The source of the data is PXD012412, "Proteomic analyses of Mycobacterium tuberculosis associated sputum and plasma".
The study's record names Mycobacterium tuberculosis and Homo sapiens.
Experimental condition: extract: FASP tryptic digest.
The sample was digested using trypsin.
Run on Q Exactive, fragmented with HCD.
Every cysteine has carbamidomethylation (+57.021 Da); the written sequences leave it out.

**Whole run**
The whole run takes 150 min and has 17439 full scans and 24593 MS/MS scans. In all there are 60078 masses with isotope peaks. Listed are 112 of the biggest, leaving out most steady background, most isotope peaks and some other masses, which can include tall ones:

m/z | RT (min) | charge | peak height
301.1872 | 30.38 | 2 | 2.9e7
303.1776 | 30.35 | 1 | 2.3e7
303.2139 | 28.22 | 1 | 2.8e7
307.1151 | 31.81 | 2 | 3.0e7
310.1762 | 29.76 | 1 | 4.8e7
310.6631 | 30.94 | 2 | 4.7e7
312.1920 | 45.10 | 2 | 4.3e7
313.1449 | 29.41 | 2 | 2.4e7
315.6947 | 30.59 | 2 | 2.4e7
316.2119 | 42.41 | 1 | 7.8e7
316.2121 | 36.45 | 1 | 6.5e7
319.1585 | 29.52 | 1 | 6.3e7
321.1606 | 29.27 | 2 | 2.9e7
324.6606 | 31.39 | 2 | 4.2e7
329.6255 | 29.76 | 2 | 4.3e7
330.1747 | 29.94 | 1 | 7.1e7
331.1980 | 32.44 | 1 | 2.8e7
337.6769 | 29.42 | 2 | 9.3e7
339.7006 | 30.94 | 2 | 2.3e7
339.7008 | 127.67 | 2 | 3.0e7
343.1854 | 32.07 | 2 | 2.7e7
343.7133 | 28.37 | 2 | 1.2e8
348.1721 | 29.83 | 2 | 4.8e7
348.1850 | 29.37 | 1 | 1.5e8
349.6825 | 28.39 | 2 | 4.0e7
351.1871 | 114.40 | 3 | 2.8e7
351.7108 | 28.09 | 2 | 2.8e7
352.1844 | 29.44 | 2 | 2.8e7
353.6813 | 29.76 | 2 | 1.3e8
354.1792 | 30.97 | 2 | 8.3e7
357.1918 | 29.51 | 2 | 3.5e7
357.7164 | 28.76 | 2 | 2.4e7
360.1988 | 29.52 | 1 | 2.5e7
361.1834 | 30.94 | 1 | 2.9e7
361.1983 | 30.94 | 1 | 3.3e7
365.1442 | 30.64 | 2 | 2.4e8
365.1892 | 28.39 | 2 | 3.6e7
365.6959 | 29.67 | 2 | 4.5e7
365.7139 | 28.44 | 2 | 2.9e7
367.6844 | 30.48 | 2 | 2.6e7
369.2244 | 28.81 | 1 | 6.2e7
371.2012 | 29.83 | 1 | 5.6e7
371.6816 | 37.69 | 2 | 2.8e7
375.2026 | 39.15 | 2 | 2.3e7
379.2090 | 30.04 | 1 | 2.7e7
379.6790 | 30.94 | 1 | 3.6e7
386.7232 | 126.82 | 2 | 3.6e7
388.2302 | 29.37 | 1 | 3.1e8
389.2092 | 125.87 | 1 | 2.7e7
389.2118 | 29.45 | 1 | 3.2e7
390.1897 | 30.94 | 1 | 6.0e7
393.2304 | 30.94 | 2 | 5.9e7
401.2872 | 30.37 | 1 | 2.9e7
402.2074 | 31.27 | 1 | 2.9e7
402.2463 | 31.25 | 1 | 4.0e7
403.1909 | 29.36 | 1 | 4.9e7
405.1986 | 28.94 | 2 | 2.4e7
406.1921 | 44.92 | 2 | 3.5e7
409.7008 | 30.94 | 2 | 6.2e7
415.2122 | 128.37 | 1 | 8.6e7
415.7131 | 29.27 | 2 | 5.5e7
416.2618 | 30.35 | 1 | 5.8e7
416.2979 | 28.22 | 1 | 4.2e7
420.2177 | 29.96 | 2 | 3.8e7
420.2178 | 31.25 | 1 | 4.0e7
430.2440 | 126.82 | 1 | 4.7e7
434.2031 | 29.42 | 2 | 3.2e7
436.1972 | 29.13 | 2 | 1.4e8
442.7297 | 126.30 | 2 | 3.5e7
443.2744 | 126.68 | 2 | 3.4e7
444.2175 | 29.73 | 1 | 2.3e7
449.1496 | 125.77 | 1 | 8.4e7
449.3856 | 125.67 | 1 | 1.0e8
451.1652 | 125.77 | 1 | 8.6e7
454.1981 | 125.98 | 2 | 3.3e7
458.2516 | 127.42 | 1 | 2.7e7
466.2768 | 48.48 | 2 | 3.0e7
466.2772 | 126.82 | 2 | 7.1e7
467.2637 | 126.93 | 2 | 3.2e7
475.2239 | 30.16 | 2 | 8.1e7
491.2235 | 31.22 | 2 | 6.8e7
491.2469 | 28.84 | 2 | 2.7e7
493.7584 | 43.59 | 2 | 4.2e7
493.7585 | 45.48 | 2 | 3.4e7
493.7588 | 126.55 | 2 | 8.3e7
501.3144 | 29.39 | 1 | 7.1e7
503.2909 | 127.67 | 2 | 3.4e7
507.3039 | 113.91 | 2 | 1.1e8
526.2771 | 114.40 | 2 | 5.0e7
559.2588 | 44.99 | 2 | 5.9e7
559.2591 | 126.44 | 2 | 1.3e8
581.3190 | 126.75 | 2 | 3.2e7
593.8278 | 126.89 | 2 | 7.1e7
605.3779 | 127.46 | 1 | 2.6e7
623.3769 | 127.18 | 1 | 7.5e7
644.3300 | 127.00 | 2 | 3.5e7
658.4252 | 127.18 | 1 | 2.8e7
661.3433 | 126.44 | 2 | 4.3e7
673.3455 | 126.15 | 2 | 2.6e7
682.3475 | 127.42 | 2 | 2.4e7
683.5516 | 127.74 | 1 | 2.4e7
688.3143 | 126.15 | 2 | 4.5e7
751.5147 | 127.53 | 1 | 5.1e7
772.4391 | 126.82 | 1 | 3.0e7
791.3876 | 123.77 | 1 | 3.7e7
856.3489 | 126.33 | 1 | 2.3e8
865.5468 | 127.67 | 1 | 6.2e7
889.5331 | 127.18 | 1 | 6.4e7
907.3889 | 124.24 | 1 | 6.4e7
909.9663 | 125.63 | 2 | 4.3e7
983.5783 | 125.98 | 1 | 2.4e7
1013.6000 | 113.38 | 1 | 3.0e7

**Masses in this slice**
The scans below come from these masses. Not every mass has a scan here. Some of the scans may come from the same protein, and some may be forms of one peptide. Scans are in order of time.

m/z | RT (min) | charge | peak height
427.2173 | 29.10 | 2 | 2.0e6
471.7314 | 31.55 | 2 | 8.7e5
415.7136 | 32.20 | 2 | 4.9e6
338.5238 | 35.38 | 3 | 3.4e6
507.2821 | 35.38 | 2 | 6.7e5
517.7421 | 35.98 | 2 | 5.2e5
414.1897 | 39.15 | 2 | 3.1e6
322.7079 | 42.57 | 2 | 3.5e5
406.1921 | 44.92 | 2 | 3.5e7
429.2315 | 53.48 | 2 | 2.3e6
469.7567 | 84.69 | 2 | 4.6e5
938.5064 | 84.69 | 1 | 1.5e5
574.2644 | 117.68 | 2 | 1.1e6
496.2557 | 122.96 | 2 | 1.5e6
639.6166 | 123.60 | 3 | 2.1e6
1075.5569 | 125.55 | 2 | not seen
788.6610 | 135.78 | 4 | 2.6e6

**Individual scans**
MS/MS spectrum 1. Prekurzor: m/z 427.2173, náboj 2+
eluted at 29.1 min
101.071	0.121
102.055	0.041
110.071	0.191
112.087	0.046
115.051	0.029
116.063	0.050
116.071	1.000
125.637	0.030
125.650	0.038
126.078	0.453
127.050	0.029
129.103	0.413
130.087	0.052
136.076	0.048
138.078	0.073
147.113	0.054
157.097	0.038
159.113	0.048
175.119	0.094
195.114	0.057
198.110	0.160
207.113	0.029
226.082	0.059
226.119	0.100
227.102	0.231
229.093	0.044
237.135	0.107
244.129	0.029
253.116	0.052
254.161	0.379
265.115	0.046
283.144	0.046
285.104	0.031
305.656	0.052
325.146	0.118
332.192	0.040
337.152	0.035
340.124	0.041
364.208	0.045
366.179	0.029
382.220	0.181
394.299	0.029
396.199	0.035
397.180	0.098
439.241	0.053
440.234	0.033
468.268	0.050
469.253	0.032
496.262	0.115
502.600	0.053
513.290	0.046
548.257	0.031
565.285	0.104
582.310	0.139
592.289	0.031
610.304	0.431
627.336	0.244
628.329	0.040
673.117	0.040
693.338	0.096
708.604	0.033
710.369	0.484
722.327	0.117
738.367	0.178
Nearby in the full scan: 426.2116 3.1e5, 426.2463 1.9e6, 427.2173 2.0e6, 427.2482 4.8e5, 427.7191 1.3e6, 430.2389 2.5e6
Peptide: RPQGGNQP, 0.99
Assignments:
  101.071 imm Q
  112.087 imm R-NH3
  116.071 y1
  226.119 y2-H2O
  227.102 y2-NH3
  229.093 internal-GGN
  237.135 b2-NH3
  244.129 y2
  254.161 b2
  305.656 b6++
  364.208 b3-H2O
  382.220 b3
  397.180 y4-H2O
  439.241 b4
  468.268 a5
  496.262 b5
  582.310 a6
  592.289 b6-H2O
  610.304 b6
  710.369 a7
  738.367 b7

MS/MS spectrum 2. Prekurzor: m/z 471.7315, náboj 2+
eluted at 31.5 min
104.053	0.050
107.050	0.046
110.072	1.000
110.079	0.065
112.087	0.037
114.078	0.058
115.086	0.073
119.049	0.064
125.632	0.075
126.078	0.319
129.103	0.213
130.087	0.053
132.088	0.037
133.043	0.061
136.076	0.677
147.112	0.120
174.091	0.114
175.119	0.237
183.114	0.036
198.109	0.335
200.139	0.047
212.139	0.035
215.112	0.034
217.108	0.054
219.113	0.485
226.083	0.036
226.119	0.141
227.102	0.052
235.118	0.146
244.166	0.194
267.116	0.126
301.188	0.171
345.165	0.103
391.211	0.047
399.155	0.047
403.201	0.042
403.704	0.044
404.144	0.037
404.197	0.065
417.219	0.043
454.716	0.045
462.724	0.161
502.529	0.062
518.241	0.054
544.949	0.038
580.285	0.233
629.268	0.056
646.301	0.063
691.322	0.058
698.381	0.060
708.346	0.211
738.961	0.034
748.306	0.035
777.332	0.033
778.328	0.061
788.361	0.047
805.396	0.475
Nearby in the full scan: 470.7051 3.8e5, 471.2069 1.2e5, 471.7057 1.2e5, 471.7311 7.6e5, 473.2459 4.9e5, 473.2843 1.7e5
Peptide: HPQYNQR, 0.98
Assignments:
  110.072 imm H
  112.087 imm R-NH3
  136.076 imm Y
  175.119 y1
  217.108 b2-H2O
  226.119 internal-PQ
  235.118 b2
  345.165 b3-H2O
  403.201 y6++
  403.704 y6++ isotope
  417.219 y3
  462.724 parent-H2O++
  580.285 y4
  691.322 y5-NH3
  708.346 y5
  788.361 y6-NH3
  805.396 y6

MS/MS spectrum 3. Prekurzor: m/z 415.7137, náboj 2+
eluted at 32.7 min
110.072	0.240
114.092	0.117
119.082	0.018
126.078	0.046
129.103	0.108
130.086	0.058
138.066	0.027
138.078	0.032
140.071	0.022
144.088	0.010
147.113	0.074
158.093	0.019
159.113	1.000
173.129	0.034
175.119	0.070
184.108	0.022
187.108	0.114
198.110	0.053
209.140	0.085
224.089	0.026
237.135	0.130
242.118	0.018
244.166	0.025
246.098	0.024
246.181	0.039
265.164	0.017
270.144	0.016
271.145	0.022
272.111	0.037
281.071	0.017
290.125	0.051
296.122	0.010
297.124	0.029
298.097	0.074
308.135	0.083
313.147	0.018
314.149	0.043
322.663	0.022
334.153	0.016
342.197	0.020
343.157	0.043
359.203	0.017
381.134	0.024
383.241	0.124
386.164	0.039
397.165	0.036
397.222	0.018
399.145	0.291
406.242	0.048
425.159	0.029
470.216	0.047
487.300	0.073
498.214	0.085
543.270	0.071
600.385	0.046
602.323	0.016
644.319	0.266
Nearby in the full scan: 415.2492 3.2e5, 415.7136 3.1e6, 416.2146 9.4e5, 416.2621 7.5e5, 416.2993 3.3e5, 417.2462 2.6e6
Peptide: SVTCHVK, 0.99
Assignments:
  110.072 imm H
  129.103 y1-H2O
  130.086 y1-NH3
  147.113 y1
  159.113 a2
  187.108 b2
  209.140 internal-HV-CO
  237.135 internal-HV
  246.181 y2
  270.144 b3-H2O
  298.097 internal-CH
  314.149 y5-NH3++
  322.663 y5++
  381.134 internal-TCH-H2O
  383.241 y3
  397.165 internal-CHV
  399.145 internal-TCH
  498.214 internal-VTCH
  543.270 y4
  644.319 y5

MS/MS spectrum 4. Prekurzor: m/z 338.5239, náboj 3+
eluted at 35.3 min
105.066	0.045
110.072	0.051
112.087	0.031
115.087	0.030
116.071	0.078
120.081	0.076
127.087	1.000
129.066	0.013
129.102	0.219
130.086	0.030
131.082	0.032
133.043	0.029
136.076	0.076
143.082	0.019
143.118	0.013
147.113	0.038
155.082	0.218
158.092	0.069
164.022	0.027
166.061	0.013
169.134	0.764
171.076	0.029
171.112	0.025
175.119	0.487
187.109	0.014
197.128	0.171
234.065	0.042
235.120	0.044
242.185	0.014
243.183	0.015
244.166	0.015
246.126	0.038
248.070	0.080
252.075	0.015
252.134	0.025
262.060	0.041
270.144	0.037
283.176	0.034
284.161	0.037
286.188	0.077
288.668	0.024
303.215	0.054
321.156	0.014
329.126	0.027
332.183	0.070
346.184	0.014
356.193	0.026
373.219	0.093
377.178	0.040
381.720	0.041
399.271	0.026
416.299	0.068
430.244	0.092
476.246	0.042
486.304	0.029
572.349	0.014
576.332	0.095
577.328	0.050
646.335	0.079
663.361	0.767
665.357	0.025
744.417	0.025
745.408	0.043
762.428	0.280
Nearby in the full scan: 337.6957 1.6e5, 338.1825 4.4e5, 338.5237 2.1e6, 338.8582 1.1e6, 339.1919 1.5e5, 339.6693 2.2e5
Peptide: GPPVSCIKR, 0.99
Assignments:
  112.087 imm R-NH3
  127.087 a2
  133.043 imm C(cam)
  155.082 b2
  158.092 y1-NH3
  169.134 internal-PV-CO
  175.119 y1
  187.109 internal-VS
  197.128 internal-PV
  242.185 internal-IK
  248.070 internal-SC
  252.134 b3
  284.161 internal-PVS
  286.188 y2-NH3
  288.668 y4++
  303.215 y2
  332.183 y5++
  381.720 y6++
  399.271 y3-NH3
  416.299 y3
  430.244 y7++
  576.332 y4
  646.335 y5-NH3
  663.361 y5
  744.417 y6-H2O
  745.408 y6-NH3
  762.428 y6

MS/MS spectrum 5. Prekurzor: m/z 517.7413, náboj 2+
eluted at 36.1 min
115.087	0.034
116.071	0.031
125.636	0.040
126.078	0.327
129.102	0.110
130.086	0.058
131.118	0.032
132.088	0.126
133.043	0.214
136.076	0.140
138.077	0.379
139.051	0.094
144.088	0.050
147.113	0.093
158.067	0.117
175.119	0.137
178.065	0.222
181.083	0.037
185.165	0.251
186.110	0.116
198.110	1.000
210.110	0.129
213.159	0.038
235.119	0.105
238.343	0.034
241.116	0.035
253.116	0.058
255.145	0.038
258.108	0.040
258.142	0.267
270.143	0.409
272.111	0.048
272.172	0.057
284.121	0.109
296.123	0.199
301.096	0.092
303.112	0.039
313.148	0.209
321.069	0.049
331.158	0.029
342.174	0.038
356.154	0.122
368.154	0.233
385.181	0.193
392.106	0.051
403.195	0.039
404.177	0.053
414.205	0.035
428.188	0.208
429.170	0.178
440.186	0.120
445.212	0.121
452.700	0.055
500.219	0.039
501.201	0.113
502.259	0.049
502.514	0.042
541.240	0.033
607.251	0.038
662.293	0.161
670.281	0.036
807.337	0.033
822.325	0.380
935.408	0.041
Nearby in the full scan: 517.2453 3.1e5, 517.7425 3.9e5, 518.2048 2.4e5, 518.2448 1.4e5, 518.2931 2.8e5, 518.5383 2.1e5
Peptide: VLCCETPR, 0.90
Assignments:
  133.043 imm C(cam)
  175.119 y1
  185.165 a2
  213.159 b2
  255.145 y2-NH3
  272.172 y2
  502.259 y4
  662.293 y5
  822.325 y6
  935.408 y7

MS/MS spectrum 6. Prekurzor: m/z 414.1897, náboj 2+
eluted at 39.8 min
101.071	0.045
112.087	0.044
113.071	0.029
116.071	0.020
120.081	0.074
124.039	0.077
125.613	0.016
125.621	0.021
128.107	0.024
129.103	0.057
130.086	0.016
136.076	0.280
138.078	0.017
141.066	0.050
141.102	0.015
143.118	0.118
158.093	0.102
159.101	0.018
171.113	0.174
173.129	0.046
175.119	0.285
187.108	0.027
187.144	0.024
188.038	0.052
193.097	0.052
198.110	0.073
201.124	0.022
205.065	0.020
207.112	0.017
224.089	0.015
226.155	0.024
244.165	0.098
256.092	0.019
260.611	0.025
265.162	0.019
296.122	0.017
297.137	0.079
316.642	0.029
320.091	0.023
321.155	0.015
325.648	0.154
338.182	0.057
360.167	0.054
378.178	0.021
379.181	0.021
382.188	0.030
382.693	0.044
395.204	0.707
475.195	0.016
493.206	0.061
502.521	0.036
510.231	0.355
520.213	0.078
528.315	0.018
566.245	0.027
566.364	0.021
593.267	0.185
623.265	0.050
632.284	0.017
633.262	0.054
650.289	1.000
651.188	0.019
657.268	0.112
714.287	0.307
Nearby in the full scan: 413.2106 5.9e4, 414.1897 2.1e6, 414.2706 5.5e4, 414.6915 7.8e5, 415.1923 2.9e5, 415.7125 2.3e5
Peptide: LGM[Oxidation]DGYR, 0.99
Assignments:
  112.087 imm R-NH3
  136.076 imm Y
  143.118 a2
  158.093 y1-NH3
  171.113 b2
  175.119 y1
  205.065 internal-GM[Oxidation]
  320.091 internal-GM[Oxidation]D
  321.155 y2-NH3
  338.182 y2
  378.178 y3-NH3
  382.188 parent-CH4SO++
  395.204 y3
  493.206 y4-NH3
  510.231 y4
  593.267 y5-CH4SO
  650.289 y6-CH4SO
  657.268 y5
  714.287 y6

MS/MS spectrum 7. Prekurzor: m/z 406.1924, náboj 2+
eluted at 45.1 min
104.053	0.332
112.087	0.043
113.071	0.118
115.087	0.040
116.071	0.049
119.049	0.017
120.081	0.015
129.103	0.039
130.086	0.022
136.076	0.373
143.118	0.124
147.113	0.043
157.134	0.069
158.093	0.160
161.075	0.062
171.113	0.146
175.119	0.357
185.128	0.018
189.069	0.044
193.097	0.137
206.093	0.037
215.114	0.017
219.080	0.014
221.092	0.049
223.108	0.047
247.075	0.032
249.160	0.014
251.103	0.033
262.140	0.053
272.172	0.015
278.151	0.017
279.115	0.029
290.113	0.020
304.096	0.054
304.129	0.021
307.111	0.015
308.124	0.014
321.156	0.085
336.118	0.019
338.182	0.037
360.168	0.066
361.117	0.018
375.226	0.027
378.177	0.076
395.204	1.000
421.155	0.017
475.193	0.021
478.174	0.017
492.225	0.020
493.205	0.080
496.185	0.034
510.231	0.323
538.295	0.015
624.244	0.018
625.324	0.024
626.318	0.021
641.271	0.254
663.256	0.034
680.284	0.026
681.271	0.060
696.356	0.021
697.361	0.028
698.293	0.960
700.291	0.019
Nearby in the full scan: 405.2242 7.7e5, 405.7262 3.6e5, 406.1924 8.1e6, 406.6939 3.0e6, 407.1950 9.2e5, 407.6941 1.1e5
Against scan 6, this peptide measures about 15.99 Da lighter. The peaks in common include scan 6's b2, y1, y2, y3 and y4. Shifted by that mass: scan 6's y5 to 641.271, y6 to 698.293.
Peptide: LGMDGYR, 0.99
Assignments:
  104.053 imm M
  112.087 imm R-NH3
  136.076 imm Y
  143.118 a2
  158.093 y1-NH3
  161.075 internal-GM-CO
  171.113 b2
  175.119 y1
  189.069 internal-GM
  193.097 internal-GY-CO
  219.080 internal-MD-CO
  221.092 internal-GY
  247.075 internal-MD
  304.096 internal-GMD
  321.156 y2-NH3
  336.118 internal-DGY
  338.182 y2
  361.117 internal-GMDG
  378.177 y3-NH3
  395.204 y3
  492.225 y4-H2O
  493.205 y4-NH3
  510.231 y4
  624.244 y5-NH3
  641.271 y5
  680.284 y6-H2O
  681.271 y6-NH3
  698.293 y6

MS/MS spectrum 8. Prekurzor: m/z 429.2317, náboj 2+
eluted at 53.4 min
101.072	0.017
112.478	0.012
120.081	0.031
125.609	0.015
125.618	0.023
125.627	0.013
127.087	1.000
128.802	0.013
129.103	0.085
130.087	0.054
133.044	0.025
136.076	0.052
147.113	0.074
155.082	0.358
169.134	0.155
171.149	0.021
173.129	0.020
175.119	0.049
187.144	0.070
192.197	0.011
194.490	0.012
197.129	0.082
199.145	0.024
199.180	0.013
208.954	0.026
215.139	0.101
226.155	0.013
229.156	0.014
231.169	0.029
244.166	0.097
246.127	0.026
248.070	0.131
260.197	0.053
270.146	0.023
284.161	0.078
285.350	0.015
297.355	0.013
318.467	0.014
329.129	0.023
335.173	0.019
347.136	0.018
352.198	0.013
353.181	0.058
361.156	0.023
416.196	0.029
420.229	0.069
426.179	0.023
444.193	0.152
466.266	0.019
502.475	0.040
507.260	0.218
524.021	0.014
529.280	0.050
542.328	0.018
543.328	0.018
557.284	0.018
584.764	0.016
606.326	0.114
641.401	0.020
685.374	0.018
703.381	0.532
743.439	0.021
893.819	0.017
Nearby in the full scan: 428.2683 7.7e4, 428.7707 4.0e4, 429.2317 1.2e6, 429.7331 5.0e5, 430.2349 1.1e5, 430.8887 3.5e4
Against scan 4, the neutral mass is about 156.10 Da lighter. The peaks in common include that scan's b2. Moved by the same mass: scan 4's y2 to 147.113 (y1 here), y3 to 260.197 (y2 here), y4 to 420.229 (y3 here), y5 to 507.260 (y4 here), y6 to 606.326 (y5 here).
Peptide: GPPVSCIK, 0.99
Assignments:
  127.087 a2
  129.103 y1-H2O
  130.087 y1-NH3
  133.044 imm C(cam)
  147.113 y1
  155.082 b2
  169.134 internal-PV-CO
  197.129 internal-PV
  248.070 internal-SC
  260.197 y2
  284.161 internal-PVS
  352.198 y6++
  361.156 internal-SCI
  420.229 y3
  444.193 internal-PVSC
  507.260 y4
  606.326 y5
  685.374 y6-H2O
  703.381 y6

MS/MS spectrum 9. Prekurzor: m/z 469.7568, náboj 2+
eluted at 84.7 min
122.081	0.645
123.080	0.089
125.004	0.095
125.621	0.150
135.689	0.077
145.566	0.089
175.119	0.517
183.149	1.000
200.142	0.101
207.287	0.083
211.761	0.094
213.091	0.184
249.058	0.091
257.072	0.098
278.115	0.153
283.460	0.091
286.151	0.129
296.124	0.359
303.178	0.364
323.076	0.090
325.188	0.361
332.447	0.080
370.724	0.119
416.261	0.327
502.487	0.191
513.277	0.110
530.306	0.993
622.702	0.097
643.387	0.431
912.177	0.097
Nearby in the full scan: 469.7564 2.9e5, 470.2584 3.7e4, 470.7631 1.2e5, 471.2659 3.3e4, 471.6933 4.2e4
Peptide: [Gln->pyro-Glu]-QSPINLQR, 0.99
Assignments:
  175.119 y1
  278.115 b3-H2O
  286.151 y2-NH3
  296.124 b3
  303.178 y2
  325.188 internal-PIN
  370.724 y6++
  416.261 y3
  513.277 y4-NH3
  530.306 y4
  643.387 y5

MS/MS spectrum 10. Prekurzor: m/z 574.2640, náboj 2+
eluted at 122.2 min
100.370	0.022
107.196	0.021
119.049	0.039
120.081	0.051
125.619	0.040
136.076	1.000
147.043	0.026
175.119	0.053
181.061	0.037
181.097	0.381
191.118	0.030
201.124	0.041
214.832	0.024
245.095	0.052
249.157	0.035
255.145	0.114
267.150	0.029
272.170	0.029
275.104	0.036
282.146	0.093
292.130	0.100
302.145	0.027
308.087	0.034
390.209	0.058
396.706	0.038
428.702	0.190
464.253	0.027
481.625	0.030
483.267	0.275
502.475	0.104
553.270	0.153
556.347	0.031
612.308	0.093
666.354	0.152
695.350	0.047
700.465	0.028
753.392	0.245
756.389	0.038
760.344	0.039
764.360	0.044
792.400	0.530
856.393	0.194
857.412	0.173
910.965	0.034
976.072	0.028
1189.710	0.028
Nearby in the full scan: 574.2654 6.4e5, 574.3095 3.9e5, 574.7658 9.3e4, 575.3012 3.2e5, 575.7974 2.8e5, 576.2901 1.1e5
Peptide: YQPM[Oxidation]EPNPR, 0.99
Assignments:
  136.076 imm Y
  175.119 y1
  245.095 internal-PM[Oxidation]
  255.145 y2-NH3
  272.170 y2
  275.104 b2-NH3
  292.130 b2
  428.702 y7++
  483.267 y4
  612.308 y5
  695.350 y6-CH4SO
  792.400 y7-CH4SO
  856.393 y7

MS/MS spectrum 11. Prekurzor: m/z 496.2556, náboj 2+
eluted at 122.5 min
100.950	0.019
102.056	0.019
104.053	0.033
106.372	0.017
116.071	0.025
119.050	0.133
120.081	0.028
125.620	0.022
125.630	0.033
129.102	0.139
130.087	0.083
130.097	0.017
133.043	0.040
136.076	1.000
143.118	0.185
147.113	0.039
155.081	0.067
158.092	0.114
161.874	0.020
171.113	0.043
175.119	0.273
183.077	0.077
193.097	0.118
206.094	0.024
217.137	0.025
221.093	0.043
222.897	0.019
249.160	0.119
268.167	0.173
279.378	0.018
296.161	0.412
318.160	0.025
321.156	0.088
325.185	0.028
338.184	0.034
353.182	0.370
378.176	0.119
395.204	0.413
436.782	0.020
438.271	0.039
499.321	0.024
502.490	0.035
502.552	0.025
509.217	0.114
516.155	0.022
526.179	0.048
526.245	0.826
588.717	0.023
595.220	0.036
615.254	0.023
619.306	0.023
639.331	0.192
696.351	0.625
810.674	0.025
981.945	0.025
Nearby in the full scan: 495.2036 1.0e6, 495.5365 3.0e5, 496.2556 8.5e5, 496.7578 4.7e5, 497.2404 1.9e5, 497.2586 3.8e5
Peptide: [Gln->pyro-Glu]-QAIGLMGYR, 0.99
Assignments:
  104.053 imm M
  136.076 imm Y
  143.118 internal-IG-CO
  155.081 a2
  158.092 y1-NH3
  171.113 internal-IG
  175.119 y1
  183.077 b2
  193.097 internal-GY-CO
  221.093 internal-GY
  268.167 a3
  296.161 b3
  321.156 y2-NH3
  325.185 a4
  338.184 y2
  353.182 b4
  378.176 y3-NH3
  395.204 y3
  509.217 y4-NH3
  526.245 y4
  639.331 y5
  696.351 y6

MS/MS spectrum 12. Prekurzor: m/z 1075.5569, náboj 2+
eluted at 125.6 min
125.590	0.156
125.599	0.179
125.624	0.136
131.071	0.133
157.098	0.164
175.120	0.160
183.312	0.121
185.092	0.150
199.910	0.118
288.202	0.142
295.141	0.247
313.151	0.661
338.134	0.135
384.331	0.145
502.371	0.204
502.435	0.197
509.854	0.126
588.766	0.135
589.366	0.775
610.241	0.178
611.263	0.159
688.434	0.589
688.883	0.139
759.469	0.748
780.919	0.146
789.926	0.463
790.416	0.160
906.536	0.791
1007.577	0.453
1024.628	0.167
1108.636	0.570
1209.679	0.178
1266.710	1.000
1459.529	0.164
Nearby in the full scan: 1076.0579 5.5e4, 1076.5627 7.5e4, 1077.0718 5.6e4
Peptide: ASRQEPSQGTTTFAVTSILR, 0.90
Assignments:
  157.098 internal-PS-CO
  175.120 y1
  185.092 internal-PS
  288.202 y2
  295.141 internal-PSQ-H2O
  313.151 internal-PSQ
  589.366 y5
  688.434 y6
  688.883 y13-H2O++
  759.469 y7
  780.919 y15-H2O++
  789.926 y15++
  906.536 y8
  1007.577 y9
  1108.636 y10
  1209.679 y11
  1266.710 y12

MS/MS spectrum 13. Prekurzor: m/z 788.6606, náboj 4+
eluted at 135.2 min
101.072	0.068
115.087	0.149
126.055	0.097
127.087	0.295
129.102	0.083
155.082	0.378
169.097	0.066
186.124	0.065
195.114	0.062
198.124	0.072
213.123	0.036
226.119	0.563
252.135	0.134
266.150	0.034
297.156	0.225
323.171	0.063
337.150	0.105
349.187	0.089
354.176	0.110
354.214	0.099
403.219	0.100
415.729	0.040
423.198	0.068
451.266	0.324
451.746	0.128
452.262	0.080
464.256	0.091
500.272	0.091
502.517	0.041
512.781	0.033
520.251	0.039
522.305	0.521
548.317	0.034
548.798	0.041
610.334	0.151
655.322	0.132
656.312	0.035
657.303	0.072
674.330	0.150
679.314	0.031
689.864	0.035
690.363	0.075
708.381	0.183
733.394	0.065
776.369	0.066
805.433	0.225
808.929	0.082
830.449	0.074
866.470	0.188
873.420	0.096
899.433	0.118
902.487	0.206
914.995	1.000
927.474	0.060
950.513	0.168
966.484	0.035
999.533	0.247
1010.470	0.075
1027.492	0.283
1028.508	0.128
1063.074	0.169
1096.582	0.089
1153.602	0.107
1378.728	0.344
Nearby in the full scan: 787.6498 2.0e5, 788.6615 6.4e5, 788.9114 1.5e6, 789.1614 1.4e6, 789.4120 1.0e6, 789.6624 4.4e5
Peptide: not identified

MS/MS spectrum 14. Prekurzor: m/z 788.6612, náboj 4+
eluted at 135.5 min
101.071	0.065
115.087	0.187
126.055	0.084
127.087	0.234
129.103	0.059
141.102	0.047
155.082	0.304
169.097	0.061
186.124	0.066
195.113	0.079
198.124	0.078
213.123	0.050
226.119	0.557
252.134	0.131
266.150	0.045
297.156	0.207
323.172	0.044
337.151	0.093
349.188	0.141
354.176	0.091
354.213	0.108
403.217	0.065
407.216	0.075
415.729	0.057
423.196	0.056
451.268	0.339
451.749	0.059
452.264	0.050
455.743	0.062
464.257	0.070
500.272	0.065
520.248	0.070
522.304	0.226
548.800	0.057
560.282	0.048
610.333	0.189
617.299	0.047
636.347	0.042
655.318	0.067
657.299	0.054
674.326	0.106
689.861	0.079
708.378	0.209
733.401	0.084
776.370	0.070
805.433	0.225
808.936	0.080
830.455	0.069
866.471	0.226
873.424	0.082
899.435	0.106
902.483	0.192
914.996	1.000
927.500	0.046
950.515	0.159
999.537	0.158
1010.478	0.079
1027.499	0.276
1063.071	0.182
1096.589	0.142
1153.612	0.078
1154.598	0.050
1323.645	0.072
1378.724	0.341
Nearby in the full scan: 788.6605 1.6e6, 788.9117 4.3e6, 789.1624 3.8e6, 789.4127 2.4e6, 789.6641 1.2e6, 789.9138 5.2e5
Peptide: not identified

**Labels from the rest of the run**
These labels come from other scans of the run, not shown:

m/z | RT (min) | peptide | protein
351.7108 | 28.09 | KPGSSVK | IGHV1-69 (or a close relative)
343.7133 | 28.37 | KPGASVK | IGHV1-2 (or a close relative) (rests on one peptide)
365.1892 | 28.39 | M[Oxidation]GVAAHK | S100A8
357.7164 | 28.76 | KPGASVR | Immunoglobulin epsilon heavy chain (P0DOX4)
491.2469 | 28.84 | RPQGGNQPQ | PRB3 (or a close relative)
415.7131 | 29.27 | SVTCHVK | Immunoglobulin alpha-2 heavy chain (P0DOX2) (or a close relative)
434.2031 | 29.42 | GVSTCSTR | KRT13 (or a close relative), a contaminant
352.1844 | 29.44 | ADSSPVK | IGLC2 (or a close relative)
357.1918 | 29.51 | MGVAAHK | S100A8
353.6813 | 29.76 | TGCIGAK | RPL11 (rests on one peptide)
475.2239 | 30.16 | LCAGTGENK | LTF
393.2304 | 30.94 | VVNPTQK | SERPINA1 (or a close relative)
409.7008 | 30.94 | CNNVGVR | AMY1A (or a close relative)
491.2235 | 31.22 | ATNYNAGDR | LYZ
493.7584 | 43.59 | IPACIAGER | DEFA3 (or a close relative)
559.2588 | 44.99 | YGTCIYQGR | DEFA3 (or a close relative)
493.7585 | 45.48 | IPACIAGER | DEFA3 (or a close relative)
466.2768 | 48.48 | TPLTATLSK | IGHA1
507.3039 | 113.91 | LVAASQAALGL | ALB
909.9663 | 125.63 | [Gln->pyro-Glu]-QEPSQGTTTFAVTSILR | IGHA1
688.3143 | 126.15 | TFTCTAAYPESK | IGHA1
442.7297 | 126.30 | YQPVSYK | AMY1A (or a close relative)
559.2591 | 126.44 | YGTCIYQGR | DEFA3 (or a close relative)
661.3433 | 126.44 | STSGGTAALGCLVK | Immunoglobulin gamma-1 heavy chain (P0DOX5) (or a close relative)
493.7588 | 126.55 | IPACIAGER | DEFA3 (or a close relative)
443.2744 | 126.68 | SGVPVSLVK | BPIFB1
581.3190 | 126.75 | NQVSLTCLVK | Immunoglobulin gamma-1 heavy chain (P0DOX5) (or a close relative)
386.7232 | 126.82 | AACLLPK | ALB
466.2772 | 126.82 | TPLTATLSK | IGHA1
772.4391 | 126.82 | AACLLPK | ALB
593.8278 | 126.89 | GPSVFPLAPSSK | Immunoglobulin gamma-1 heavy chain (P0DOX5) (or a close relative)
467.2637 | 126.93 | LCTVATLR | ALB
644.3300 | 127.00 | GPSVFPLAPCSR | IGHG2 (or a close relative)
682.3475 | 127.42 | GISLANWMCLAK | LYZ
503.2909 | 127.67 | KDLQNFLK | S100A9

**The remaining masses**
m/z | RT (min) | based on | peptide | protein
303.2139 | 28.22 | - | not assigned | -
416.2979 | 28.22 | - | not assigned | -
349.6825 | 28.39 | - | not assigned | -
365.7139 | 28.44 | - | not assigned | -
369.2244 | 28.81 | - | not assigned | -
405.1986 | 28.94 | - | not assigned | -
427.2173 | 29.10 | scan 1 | RPQGGNQP | PRB3 (or a close relative)
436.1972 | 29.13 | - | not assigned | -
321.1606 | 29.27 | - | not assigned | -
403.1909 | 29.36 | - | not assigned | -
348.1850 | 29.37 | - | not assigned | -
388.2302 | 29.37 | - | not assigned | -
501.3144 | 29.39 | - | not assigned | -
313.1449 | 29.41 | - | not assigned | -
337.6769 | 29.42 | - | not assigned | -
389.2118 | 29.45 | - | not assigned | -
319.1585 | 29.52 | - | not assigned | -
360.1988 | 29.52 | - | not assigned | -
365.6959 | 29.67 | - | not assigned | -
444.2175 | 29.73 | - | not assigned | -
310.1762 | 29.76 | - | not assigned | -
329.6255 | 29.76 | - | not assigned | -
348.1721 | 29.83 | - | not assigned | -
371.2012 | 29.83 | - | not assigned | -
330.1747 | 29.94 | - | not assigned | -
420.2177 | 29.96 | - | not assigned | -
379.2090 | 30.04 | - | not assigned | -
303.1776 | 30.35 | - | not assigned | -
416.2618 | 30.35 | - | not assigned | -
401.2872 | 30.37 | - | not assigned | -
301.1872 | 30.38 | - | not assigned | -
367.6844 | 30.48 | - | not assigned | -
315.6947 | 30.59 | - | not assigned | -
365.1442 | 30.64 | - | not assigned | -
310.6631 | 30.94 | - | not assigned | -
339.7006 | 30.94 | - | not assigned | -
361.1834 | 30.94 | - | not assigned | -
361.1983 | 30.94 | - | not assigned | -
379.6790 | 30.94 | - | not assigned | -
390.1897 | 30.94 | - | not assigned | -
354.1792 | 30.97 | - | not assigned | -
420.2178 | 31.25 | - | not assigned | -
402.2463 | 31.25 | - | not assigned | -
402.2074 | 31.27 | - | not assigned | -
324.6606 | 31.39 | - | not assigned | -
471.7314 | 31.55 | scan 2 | HPQYNQR | CTSG
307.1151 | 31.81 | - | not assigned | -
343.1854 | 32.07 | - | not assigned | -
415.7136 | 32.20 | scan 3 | SVTCHVK | Immunoglobulin alpha-2 heavy chain (P0DOX2) (or a close relative)
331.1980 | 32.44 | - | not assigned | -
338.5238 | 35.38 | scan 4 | GPPVSCIKR | LTF
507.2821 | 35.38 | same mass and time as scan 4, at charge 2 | GPPVSCIKR | LTF
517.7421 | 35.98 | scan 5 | VLCCETPR | MUC5AC
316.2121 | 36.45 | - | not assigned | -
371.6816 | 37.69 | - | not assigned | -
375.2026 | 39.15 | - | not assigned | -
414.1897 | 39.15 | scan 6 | LGM[Oxidation]DGYR | LYZ
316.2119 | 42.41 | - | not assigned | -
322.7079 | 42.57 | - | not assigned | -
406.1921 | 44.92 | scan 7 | LGMDGYR | LYZ
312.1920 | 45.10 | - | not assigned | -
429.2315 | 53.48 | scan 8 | GPPVSCIK | LTF
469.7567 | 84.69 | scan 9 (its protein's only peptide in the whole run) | [Gln->pyro-Glu]-QSPINLQR | CA6 (rests on one peptide)
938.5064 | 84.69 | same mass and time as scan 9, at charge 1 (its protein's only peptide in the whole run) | [Gln->pyro-Glu]-QSPINLQR | CA6 (rests on one peptide)
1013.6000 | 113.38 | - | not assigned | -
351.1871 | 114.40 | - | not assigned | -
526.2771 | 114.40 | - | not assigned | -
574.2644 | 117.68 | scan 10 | YQPM[Oxidation]EPNPR | MPO
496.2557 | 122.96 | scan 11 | [Gln->pyro-Glu]-QAIGLMGYR | GCA
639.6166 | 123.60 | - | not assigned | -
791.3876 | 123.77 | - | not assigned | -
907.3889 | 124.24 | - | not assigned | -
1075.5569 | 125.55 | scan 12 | ASRQEPSQGTTTFAVTSILR | IGHA1
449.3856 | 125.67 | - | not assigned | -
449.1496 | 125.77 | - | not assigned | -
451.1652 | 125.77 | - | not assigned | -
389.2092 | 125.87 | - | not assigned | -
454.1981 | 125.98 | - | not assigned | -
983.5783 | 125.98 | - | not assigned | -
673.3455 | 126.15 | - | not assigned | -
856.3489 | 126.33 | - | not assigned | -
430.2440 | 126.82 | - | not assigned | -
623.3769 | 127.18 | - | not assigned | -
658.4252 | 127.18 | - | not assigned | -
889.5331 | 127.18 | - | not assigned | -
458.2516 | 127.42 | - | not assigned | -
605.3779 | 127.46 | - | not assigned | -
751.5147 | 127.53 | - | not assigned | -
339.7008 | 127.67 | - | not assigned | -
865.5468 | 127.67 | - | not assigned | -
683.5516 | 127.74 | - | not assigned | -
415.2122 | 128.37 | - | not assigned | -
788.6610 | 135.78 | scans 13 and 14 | not assigned | -

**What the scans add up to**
- Scans 4 and 8: 2 peptides of Lactotransferrin (LTF, P02788). These scans cover residues 50-58 of its 710 residues.